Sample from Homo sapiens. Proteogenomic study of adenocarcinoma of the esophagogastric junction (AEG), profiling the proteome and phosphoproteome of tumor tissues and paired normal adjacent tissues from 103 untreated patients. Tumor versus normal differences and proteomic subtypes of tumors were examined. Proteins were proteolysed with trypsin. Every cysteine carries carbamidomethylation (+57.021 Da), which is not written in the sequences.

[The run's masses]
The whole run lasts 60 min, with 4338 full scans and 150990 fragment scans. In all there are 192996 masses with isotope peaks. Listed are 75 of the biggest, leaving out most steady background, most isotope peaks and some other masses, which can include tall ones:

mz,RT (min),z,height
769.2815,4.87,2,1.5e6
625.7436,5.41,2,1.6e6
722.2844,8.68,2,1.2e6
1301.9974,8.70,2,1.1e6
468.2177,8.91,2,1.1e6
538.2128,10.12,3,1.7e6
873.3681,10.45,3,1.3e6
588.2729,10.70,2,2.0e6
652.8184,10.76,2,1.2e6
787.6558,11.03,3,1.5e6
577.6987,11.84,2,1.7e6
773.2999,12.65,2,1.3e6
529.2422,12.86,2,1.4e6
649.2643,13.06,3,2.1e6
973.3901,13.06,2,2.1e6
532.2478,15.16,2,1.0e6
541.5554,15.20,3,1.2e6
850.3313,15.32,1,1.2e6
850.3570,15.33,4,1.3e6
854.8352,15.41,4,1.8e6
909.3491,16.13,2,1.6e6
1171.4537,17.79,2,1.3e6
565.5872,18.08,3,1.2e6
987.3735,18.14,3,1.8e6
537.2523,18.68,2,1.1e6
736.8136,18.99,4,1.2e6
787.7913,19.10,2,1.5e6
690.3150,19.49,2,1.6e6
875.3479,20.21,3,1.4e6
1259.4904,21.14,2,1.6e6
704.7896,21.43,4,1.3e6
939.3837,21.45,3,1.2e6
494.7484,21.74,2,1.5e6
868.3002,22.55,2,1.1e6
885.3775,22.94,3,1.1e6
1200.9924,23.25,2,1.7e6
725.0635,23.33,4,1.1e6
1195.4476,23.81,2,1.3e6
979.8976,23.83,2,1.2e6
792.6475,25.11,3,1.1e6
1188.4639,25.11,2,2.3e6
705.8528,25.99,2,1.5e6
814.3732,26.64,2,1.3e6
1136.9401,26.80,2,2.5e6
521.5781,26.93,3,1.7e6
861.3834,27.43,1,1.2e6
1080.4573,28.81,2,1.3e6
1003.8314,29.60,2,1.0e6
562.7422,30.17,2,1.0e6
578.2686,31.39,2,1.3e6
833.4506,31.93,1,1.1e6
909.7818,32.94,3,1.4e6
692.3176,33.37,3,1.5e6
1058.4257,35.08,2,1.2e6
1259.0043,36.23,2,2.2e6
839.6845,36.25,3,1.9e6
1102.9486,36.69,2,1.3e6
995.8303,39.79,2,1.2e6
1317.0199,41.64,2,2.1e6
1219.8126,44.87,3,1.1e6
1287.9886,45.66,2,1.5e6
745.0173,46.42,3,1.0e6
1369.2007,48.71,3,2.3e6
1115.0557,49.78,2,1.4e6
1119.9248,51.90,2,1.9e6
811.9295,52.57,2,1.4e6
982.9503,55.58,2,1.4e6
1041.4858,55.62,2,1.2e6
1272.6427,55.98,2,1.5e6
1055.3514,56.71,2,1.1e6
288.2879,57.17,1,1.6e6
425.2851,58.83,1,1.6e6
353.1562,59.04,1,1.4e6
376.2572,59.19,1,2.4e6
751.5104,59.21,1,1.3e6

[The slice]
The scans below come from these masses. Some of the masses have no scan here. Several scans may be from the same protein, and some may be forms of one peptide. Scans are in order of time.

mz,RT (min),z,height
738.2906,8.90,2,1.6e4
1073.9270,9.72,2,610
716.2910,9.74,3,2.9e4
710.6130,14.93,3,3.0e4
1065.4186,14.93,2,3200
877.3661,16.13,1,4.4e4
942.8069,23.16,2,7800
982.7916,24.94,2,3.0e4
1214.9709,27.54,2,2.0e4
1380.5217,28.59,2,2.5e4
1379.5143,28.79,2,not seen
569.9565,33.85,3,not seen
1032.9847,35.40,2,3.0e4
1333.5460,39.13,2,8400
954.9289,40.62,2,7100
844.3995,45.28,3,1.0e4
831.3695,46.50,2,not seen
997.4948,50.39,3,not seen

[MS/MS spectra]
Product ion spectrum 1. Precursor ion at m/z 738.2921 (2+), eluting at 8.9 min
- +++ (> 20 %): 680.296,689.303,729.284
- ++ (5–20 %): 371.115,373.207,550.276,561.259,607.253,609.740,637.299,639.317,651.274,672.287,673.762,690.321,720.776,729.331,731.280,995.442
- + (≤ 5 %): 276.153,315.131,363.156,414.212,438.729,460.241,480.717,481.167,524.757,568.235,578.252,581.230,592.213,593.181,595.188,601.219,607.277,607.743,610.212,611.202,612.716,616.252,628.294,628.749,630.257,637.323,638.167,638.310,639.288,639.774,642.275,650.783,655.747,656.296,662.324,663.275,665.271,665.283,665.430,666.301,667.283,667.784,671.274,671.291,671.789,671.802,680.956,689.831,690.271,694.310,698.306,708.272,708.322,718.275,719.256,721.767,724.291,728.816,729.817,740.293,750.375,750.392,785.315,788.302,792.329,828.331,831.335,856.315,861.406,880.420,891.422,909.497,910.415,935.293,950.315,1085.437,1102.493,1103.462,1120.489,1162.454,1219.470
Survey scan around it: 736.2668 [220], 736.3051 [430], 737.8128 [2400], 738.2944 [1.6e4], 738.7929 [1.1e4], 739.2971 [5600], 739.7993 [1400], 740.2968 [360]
Fragment assignments:
  276.153 y2
  550.276 y4
  637.299 y5
  750.392 y6
  581.230 y9 2+
  609.740 y10 2+
  673.762 y11 2+
  315.131 b3
  861.406 y7-H2O
  1120.489 y10-H3PO4
  601.219 y10-NH3 2+
  665.271 y11-NH3 2+
  828.331 b8-H3PO4
  592.213 b10-NH3 2+
  616.252 b11-H3PO4 2+
  689.303 precursor-H3PO4 2+
  729.284 precursor-H2O 2+
Candidate sequences:
1. EQGS(ph)DEISHHEK - 99%
Source protein: Caldesmon (CALD1, Q05682)

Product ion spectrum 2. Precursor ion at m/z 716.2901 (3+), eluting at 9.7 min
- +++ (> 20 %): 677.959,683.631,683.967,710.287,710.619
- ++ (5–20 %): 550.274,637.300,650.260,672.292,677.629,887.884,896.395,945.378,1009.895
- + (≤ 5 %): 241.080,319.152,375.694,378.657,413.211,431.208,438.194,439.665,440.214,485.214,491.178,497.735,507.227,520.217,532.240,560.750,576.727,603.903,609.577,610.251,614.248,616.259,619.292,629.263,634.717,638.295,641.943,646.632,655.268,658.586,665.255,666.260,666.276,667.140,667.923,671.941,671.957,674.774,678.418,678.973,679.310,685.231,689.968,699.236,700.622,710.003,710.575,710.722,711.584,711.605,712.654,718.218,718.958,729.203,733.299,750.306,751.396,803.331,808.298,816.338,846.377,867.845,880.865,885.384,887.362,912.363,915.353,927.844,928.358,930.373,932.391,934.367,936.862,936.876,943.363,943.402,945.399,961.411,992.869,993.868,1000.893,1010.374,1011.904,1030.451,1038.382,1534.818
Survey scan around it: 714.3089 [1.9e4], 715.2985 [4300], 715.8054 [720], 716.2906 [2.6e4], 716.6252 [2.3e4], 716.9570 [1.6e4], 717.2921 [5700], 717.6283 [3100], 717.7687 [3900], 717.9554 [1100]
Relative to scan 1, the neutral mass is about 671.28 Da heavier. Shared peaks include that scan's y4 and y5. Shifted by that mass, divided by the ion's charge: scan 1's y10 2+ to 945.378 (y15 2+ here).
Fragment assignments:
  413.211 y3
  550.274 y4
  637.300 y5
  319.152 y5 2+
  375.694 y6 2+
  440.214 y7 2+
  497.735 y8 2+
  816.338 y13 2+
  880.865 y14 2+
  945.378 y15 2+
  1009.895 y16 2+
  672.292 b5
  634.717 b10 2+
  699.236 b11 2+
  867.845 b14 2+
  1000.893 b16 2+
  619.292 y5-H2O
  431.208 y7-H2O 2+
  532.240 y9-H3PO4 2+
  560.750 y10-H3PO4 2+
  665.255 y11-NH3 2+
  896.395 y15-H3PO4 2+
  936.876 y15-NH3 2+
  241.080 b2-NH3
  655.268 b5-NH3
  912.363 b7-NH3
  650.260 b11-H3PO4 2+
  750.306 b13-H3PO4 2+
  887.362 b15-H3PO4 2+
  927.844 b15-NH3 2+
  683.631 precursor-H3PO4 3+
  710.287 precursor-H2O 3+
  710.619 precursor-NH3 3+
  683.967 precursor-H3PO4 3+ isotope
Candidate sequences:
1. QEEEREQGS(ph)DEISHHEK - 99%
Source protein: Caldesmon (CALD1, Q05682)

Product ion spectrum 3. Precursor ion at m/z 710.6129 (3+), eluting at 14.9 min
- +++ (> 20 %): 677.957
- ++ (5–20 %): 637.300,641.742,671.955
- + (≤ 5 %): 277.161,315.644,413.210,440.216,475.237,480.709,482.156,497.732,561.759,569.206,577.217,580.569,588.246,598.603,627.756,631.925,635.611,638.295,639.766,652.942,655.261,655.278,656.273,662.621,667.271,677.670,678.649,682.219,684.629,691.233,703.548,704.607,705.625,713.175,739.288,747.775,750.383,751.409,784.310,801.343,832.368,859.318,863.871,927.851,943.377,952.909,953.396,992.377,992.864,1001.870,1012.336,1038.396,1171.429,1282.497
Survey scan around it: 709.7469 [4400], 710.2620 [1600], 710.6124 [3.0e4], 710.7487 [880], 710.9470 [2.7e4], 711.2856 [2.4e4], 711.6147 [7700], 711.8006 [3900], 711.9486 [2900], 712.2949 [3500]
Relative to scan 2, this peptide measures about 17.03 Da lighter. The peaks in common include scan 2's y3, y5, y7 2+ and y8 2+. Shifted by that mass, divided by the ion's charge: scan 2's b5 to 655.261, b14 2+ to 859.318, b16 2+ to 992.377.
Fragment assignments:
  413.210 y3
  637.300 y5
  750.383 y6
  440.216 y7 2+
  497.732 y8 2+
  655.261 b5
  784.310 b6
  859.318 b14 2+
  927.851 b15 2+
  992.377 b16 2+
  1038.396 b9-H3PO4
  577.217 b10-H3PO4 2+
  1282.497 b11-H3PO4
  641.742 b11-H3PO4 2+
  682.219 b11-NH3 2+
  943.377 b16-H3PO4 2+
  677.957 precursor-H3PO4 3+
  704.607 precursor-H2O 3+
  475.237 int(ISHH)
Candidate sequences:
1. (pyro)-QEEEREQGS(ph)DEISHHEK - 99%
Source protein: Caldesmon (CALD1, Q05682)

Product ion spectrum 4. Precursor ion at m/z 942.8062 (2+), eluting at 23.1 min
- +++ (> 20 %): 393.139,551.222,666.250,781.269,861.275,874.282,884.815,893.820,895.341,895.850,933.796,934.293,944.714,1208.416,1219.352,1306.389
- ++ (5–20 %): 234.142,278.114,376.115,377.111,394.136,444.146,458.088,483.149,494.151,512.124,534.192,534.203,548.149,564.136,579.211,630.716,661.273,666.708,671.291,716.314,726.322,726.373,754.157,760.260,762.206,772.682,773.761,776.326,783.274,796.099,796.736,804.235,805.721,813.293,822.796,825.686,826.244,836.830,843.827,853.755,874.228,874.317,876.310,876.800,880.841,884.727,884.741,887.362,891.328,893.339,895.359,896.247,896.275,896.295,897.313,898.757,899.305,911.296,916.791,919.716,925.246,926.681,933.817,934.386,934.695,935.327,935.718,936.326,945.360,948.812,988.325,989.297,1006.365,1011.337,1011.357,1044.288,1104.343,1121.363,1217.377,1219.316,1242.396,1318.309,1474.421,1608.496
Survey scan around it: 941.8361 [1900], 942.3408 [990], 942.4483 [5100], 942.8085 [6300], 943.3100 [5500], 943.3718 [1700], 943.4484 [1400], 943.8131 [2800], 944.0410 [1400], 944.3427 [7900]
Fragment assignments:
  874.282 y7
  989.297 y8
  1104.343 y9
  1219.352 y10
  1306.389 y11
  861.275 y14 2+
  278.114 b2
  393.139 b3
  579.211 b4
  666.250 b5
  781.269 b6
  896.295 b7
  1011.337 b8
  661.273 y6-H3PO4
  891.328 y8-H3PO4
  1006.365 y9-H3PO4
  1208.416 y11-H3PO4
  376.115 b3-NH3
  551.222 a4
  893.820 precursor-H3PO4 2+
  933.796 precursor-H2O 2+
  934.293 precursor-NH3 2+
Candidate sequences:
1. YNDWSDDDDDSNES(ph)K - 55%
2. YNDWSDDDDDS(ph)NESK - 40%
The site of the modification is ambiguous.
Source protein: Armadillo repeat-containing X-linked protein 3 (ARMCX3, Q9UH62)

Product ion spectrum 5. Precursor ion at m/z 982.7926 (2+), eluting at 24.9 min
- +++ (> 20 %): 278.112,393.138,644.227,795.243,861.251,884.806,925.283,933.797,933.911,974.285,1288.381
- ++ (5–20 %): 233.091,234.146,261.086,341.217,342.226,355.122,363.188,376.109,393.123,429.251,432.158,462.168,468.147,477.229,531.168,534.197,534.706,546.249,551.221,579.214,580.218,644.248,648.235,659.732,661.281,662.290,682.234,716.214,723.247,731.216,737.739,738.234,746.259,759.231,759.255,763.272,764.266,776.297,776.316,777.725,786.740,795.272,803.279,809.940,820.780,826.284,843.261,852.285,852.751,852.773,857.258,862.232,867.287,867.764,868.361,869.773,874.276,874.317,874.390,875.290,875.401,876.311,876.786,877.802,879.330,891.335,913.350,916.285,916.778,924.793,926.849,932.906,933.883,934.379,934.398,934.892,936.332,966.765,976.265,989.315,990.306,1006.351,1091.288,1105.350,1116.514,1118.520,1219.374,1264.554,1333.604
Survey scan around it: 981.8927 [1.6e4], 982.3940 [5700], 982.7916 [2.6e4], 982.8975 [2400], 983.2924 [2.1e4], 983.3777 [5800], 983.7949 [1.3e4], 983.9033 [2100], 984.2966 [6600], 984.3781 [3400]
Fragment assignments:
  234.146 y2
  363.188 y3
  477.229 y4
  644.227 y5
  759.255 y6
  874.276 y7
  989.315 y8
  1219.374 y10
  278.112 b2
  393.138 b3
  579.214 b4
  861.251 b6
  976.265 b7
  1091.288 b8
  546.249 y5-H3PO4
  661.281 y6-H3PO4
  776.297 y7-H3PO4
  857.258 y7-NH3
  891.335 y8-H3PO4
  1006.351 y9-H3PO4
  1288.381 y11-H3PO4
  737.739 y12-H3PO4 2+
  777.725 y12-H2O 2+
  795.243 y13-H3PO4 2+
  852.285 y14-H3PO4 2+
  261.086 b2-NH3
  376.109 b3-NH3
  648.235 b5-H3PO4
  763.272 b6-H3PO4
  551.221 a4
  933.797 precursor-H3PO4 2+
  974.285 precursor-NH3 2+
  738.234 y12-H3PO4 2+ isotope
Candidate sequences:
1. YNDWS(ph)DDDDDS(ph)NESK - 98%
Source protein: Armadillo repeat-containing X-linked protein 3 (ARMCX3, Q9UH62)

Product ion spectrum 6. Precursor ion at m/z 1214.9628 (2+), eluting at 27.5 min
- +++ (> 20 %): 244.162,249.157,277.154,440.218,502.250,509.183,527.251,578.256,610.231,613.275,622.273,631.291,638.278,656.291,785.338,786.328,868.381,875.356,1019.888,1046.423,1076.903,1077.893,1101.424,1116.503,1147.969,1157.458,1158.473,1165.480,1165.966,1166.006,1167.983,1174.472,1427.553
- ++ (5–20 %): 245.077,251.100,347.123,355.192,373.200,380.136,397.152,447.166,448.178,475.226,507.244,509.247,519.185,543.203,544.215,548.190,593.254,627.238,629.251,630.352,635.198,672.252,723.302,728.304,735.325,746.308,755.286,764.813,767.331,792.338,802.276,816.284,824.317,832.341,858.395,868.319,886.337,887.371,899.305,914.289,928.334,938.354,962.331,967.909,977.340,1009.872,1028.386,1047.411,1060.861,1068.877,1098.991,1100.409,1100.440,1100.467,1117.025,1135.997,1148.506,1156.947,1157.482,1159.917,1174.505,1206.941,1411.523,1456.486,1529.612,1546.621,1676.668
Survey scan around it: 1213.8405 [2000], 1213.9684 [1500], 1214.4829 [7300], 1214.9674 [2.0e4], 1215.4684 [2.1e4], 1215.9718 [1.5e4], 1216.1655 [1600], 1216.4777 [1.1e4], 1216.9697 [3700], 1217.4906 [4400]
Fragment assignments:
  244.162 y2
  502.250 y4
  631.291 y5
  746.308 y6
  875.356 y7
  1046.423 y9
  1174.472 y10
  1456.486 y12
  1076.903 y18 2+
  277.154 b2
  440.218 b3
  527.251 b4
  656.291 b5
  785.338 b6
  355.192 y3-H2O
  613.275 y5-H2O
  728.304 y6-H2O
  1546.621 y14-H3PO4
  509.247 b4-H2O
  638.278 b5-H2O
  767.331 b6-H2O
  868.381 b7-H2O
  1157.458 b10-H3PO4
  249.157 a2
  1165.966 precursor-H3PO4 2+
  509.183 int(YSEE)
  543.203 int(YYSE)
Candidate sequences:
1. IYYSEETSS(ph)DQGNEDEEEPK - 50%
2. IYYSEETS(ph)SDQGNEDEEEPK - 35%
3. IYYSEET(ph)SSDQGNEDEEEPK - 10%
The site of the modification is ambiguous.
Source protein: 1-phosphatidylinositol 4,5-bisphosphate phosphodiesterase gamma-1 (PLCG1, P19174)

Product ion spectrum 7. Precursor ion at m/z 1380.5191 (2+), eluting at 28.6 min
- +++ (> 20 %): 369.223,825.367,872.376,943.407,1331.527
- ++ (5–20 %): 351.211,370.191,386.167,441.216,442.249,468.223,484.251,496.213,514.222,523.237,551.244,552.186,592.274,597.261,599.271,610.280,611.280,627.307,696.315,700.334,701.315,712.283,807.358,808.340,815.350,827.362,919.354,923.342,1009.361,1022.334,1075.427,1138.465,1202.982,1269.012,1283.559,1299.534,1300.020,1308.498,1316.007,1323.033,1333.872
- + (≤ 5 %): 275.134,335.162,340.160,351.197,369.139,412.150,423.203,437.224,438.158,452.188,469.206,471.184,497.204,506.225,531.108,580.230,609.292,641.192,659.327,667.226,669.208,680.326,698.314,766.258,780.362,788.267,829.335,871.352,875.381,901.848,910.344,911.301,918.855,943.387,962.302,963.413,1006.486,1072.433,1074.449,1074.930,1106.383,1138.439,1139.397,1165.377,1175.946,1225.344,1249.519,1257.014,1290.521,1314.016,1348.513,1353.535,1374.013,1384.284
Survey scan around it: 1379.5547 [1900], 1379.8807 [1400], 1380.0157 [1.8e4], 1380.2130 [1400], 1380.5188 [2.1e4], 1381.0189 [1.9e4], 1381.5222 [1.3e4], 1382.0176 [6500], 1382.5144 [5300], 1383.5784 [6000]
Fragment assignments: no ion series assigned
Candidate sequences: unassigned

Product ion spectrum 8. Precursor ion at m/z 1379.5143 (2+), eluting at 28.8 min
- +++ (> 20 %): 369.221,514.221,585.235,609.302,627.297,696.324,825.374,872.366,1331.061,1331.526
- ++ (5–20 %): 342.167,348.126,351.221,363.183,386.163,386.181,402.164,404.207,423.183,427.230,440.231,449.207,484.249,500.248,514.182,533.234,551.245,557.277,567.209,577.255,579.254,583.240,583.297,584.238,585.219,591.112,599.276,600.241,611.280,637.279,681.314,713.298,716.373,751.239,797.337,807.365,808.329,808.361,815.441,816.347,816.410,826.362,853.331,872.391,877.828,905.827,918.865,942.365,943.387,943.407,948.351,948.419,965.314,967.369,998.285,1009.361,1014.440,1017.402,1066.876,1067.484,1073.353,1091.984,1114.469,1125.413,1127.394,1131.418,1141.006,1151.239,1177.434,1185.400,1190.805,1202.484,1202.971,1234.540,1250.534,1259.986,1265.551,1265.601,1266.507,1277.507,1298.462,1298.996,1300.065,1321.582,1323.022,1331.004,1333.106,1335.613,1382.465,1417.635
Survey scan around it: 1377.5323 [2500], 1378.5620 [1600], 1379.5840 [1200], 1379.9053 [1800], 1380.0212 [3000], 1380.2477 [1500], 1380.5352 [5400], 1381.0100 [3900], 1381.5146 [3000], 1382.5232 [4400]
Fragment assignments:
  627.297 y5
  386.163 b4
  599.276 b6
  696.324 b7
  825.374 b8
  713.298 y11-H2O 2+
  1266.507 y21-H3PO4 2+
  807.365 b8-H2O
  808.361 b8-NH3
  1298.462 b11-NH3
Candidate sequences:
1. QEGAVNPES(ph)CYYYCAVCDYTTK - 40%
2. QEGAVNPESCYYYCAVCDYTT(ph)K - 20%
3. QEGAVNPESCYYYCAVCDYT(ph)TK - 10%
4. QEGAVNPESCY(ph)YYCAVCDYTTK - 5%
The site of the modification is ambiguous.
Source protein: Zinc finger homeobox protein 4 (ZFHX4, Q86UP3), if the peptide is right

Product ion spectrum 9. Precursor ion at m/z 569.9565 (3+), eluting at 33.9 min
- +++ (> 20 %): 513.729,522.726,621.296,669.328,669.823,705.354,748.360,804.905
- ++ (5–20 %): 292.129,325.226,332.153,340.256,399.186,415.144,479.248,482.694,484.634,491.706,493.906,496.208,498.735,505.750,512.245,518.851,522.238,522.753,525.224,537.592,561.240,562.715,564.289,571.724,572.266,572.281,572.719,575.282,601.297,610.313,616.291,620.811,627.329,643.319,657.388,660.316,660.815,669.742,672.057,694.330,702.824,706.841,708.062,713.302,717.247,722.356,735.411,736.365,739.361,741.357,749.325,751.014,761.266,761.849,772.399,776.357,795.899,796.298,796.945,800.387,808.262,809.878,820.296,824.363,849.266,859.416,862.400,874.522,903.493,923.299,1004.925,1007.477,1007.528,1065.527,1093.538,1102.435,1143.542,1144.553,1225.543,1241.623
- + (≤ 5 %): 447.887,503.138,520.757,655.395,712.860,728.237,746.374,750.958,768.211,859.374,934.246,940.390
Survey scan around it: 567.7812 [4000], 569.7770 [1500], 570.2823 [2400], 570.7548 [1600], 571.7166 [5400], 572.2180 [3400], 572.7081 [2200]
Fragment assignments:
  722.356 y6
  859.416 y7
  1143.542 y9
  669.328 y11 2+
  748.360 y13 2+
  804.905 y14 2+
  660.316 y11-H2O 2+
  660.815 y11-NH3 2+
  739.361 y13-H2O 2+
  795.899 y14-H2O 2+
  564.289 precursor-NH3 3+
  1144.553 y9 isotope
Candidate sequences:
1. VLSAPPHFHFGQTNR - 99%
Source protein: Elongation factor 1-gamma (EEF1G, P26641)

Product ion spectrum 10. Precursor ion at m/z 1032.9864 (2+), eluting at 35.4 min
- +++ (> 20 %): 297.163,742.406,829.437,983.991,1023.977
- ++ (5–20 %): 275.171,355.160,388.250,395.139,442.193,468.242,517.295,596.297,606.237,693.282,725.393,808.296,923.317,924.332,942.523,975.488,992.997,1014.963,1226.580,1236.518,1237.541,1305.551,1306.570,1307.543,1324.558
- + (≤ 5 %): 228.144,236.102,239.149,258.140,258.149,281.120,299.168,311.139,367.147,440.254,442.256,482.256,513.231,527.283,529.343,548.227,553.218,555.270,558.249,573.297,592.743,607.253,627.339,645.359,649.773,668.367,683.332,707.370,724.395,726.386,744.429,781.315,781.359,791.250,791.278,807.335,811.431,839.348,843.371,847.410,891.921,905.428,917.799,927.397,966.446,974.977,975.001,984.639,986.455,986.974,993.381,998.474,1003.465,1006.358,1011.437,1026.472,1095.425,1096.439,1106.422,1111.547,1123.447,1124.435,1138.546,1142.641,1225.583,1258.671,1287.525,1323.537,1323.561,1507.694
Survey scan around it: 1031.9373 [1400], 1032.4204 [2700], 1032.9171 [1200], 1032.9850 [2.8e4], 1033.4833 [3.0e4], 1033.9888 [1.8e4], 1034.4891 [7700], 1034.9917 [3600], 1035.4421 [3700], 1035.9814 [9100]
Fragment assignments:
  275.171 y2
  388.250 y3
  517.295 y4
  645.359 y5
  742.406 y6
  829.437 y7
  942.523 y8
  1142.641 y10
  228.144 b2
  395.139 b3
  606.237 b5
  693.282 b6
  808.296 b7
  923.317 b8
  1123.447 b10
  1236.518 b11
  1323.561 b12
  839.348 b15 2+
  258.149 y2-NH3
  627.339 y5-H2O
  724.395 y6-H2O
  725.393 y6-NH3
  811.431 y7-H2O
  297.163 b3-H3PO4
  791.278 b7-NH3
  1006.358 b9-H2O
  1106.422 b10-NH3
  513.231 b10-H3PO4 2+
  553.218 b10-H2O 2+
  1138.546 b11-H3PO4
  1225.583 b12-H3PO4
  1305.551 b12-H2O
  367.147 a3
  983.991 precursor-H3PO4 2+
  1023.977 precursor-H2O 2+
  355.160 int(PQE)
  442.193 int(SPQE)
  468.242 int(PQEL)
  596.297 int(PQELQ)
Candidate sequences:
1. RAS(ph)PNSDDTVLSPQELQK - 99%
Source protein: Armadillo repeat-containing X-linked protein 3 (ARMCX3, Q9UH62)

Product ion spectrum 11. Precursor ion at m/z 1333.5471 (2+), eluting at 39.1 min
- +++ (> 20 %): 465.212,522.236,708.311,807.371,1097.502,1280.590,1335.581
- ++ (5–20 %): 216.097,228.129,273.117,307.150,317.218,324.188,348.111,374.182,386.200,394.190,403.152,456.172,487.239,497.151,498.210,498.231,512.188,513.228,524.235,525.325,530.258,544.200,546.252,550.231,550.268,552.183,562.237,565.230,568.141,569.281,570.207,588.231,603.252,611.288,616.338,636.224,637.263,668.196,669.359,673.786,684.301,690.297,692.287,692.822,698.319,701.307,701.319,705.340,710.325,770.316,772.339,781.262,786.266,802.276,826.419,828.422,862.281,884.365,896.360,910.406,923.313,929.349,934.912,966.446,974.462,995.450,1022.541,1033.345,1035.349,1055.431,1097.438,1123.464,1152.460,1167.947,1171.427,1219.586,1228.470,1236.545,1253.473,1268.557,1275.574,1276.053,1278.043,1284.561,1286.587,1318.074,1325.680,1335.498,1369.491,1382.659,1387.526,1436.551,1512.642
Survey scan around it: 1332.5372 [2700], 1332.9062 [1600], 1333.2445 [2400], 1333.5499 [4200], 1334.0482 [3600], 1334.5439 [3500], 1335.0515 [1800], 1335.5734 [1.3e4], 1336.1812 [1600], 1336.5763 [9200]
Fragment assignments:
  465.212 y4
  522.236 y5
  708.311 y6
  807.371 y7
  995.450 y9
  1280.590 y12
  273.117 b3
  386.200 b4
  701.307 b7
  690.297 y6-H2O
  498.210 b5-NH3
  884.365 b9-H2O
  1369.491 b13-NH3
  1284.561 precursor-H3PO4 2+
  216.097 int(GGT)
Candidate sequences:
1. ASNLEGESNSSET(ph)PSTSTVWGGTCK - 35%
2. ASNLEGESNSS(ph)ETPSTSTVWGGTCK - 25%
3. ASNLEGESNS(ph)SETPSTSTVWGGTCK - 15%
4. ASNLEGES(ph)NSSETPSTSTVWGGTCK - 15%
The site of the modification is ambiguous.
Source protein: S1 RNA-binding domain-containing protein 1 (SRBD1, Q8N5C6)

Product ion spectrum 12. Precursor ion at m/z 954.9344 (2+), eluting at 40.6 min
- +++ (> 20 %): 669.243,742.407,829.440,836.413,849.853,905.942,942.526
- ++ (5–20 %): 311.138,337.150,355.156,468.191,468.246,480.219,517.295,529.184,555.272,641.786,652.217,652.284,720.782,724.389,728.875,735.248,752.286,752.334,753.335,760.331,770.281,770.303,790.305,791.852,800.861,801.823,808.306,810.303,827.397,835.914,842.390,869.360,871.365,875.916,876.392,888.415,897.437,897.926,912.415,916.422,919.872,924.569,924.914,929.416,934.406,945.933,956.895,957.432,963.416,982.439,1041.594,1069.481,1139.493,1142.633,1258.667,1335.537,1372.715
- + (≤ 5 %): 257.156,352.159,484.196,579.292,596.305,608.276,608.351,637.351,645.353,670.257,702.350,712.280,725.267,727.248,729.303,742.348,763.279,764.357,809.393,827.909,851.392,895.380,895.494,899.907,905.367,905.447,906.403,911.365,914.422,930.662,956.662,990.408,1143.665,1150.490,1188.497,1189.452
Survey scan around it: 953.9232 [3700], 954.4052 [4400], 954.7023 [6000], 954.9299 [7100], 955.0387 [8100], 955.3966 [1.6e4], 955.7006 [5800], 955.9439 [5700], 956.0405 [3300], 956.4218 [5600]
Relative to scan 10, the neutral mass is about 156.10 Da lighter. Recurring here: scan 10's y4, y5, y6, y7, y8 and y10.
Fragment assignments:
  517.295 y4
  645.353 y5
  742.407 y6
  829.440 y7
  942.526 y8
  1041.594 y9
  1142.633 y10
  1372.715 y12
  835.914 y15 2+
  724.389 y6-H2O
  827.397 y15-NH3 2+
  352.159 b4-H3PO4
  669.243 b7-H3PO4
  770.303 b8-H3PO4
  869.360 b9-H3PO4
  982.439 b10-H3PO4
  1069.481 b11-H3PO4
  905.942 precursor-H3PO4 2+
  945.933 precursor-H2O 2+
  468.246 int(PQEL)
  529.184 int(PNSDD)
  596.305 int(PQELQ)
Candidate sequences:
1. AS(ph)PNSDDTVLSPQELQK - 95%
Source protein: Armadillo repeat-containing X-linked protein 3 (ARMCX3, Q9UH62)

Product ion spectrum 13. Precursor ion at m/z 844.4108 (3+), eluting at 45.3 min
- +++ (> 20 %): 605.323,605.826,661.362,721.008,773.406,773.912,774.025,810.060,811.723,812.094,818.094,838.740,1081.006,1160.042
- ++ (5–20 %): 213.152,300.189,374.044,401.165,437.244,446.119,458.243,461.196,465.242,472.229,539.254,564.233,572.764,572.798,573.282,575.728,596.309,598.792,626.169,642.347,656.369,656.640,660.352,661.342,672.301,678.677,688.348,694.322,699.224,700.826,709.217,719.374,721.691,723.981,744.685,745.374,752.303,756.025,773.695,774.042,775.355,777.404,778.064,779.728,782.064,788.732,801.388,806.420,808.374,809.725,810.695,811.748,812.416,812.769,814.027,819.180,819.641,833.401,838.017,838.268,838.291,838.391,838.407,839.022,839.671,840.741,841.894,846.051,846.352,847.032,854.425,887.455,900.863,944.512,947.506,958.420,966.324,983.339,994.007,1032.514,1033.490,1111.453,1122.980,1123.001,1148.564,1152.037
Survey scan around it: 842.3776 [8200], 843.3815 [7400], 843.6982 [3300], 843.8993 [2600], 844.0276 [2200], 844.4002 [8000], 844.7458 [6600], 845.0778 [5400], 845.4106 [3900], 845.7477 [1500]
Fragment assignments:
  661.362 y5
  841.894 y13 2+
  1081.006 y17 2+
  744.685 y18 3+
  1160.042 y19 2+
  773.695 y19 3+
  300.189 b3
  811.748 precursor-H3PO4 3+
  838.407 precursor-H2O 3+
  838.740 precursor-NH3 3+
Candidate sequences:
1. VLSAPPHFHFGQTNRT(ph)PEFLR - 70%
2. VLSAPPHFHFGQT(ph)NRTPEFLR - 20%
The site of the modification is ambiguous.
Source protein: Elongation factor 1-gamma (EEF1G, P26641)

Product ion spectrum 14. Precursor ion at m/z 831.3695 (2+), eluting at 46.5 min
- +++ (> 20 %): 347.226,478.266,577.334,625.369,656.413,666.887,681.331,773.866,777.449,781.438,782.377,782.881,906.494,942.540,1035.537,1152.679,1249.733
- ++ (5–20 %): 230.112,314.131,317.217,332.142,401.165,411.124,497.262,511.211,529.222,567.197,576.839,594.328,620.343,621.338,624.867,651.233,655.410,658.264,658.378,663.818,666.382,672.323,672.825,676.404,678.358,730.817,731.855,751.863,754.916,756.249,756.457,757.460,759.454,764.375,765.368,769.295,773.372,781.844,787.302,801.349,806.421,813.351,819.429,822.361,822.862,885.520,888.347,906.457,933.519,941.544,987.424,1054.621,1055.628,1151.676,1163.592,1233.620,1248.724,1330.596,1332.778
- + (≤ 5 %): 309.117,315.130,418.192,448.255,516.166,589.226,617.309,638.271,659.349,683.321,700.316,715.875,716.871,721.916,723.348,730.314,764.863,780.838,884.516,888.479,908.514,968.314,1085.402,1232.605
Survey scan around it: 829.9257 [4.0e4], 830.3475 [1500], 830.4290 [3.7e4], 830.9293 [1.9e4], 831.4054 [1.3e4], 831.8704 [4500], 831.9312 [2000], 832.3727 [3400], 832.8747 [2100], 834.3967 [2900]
Fragment assignments:
  347.226 y3
  478.266 y4
  577.334 y5
  676.404 y6
  777.449 y7
  906.494 y8
  1035.537 y9
  1163.592 y10
  1330.596 y11
  730.314 y12 2+
  780.838 y13 2+
  332.142 b3
  756.249 b6
  1085.402 b9
  759.454 y7-H2O
  888.479 y8-H2O
  1232.605 y11-H3PO4
  681.331 y12-H3PO4 2+
  731.855 y13-H3PO4 2+
  314.131 b3-H2O
  401.165 b4-H3PO4
  529.222 b5-H3PO4
  658.264 b6-H3PO4
  787.302 b7-H3PO4
  888.347 b8-H3PO4
  968.314 b8-H2O
  987.424 b9-H3PO4
  782.377 precursor-H3PO4 2+
  822.361 precursor-H2O 2+
  822.862 precursor-NH3 2+
  782.881 precursor-H3PO4 2+ isotope
Candidate sequences:
1. TTES(ph)QEETVVMSLK - 99%
Source protein: Caldesmon (CALD1, Q05682)

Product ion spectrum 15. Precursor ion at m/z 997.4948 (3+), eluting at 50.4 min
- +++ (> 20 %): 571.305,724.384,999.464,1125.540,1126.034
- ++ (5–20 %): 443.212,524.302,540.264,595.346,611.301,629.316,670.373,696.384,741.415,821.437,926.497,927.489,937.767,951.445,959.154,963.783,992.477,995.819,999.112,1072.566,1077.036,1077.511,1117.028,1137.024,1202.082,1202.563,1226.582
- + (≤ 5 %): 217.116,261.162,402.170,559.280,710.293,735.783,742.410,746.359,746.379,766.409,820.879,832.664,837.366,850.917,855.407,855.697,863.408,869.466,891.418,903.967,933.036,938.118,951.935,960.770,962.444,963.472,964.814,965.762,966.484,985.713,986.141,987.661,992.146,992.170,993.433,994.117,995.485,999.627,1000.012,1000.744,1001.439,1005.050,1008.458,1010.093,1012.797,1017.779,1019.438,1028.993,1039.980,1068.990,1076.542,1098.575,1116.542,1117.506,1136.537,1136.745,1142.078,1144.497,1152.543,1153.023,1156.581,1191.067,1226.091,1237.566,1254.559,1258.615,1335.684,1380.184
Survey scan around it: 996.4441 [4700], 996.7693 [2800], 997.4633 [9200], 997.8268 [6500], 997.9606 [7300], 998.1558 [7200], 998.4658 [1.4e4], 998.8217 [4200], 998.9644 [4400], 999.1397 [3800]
Fragment assignments: no ion series assigned
Candidate sequences: unassigned

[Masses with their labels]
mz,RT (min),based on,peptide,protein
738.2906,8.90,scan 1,EQGS(ph)DEISHHEK,CALD1
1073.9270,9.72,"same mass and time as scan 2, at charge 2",QEEEREQGS(ph)DEISHHEK,CALD1
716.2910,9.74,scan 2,QEEEREQGS(ph)DEISHHEK,CALD1
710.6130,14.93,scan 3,(pyro)-QEEEREQGS(ph)DEISHHEK,CALD1
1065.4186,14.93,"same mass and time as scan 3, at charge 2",(pyro)-QEEEREQGS(ph)DEISHHEK,CALD1
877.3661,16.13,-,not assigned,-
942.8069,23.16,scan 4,YNDWSDDDDDSNES(ph)K (site uncertain),ARMCX3
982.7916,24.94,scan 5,YNDWS(ph)DDDDDS(ph)NESK,ARMCX3
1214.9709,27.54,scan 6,IYYSEETSS(ph)DQGNEDEEEPK (site uncertain),PLCG1
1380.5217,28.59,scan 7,not assigned,-
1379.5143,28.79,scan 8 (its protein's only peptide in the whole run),QEGAVNPES(ph)CYYYCAVCDYTTK (only a guess),"ZFHX4, if the peptide is right (rests on one peptide)"
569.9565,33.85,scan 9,VLSAPPHFHFGQTNR,EEF1G
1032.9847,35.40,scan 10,RAS(ph)PNSDDTVLSPQELQK,ARMCX3
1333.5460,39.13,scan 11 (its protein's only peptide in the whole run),ASNLEGESNSSET(ph)PSTSTVWGGTCK (site uncertain),SRBD1 (rests on one peptide)
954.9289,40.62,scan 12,AS(ph)PNSDDTVLSPQELQK,ARMCX3
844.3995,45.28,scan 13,VLSAPPHFHFGQTNRT(ph)PEFLR (site uncertain),EEF1G
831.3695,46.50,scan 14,TTES(ph)QEETVVMSLK,CALD1
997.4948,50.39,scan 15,not assigned,-

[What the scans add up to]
- Scans 1, 2, 3 and 14: 3 peptides of Caldesmon (CALD1, Q05682). These scans cover residues 216-229 and 240-256 of its 793 residues.
- Scans 4, 5, 10 and 12: 3 peptides of Armadillo repeat-containing X-linked protein 3 (ARMCX3, Q9UH62). These scans cover residues 57-71 and 108-125 of its 379 residues.
- Scans 9 and 13: 2 peptides of Elongation factor 1-gamma (EEF1G, P26641). These scans cover residues 31-51 of its 437 residues.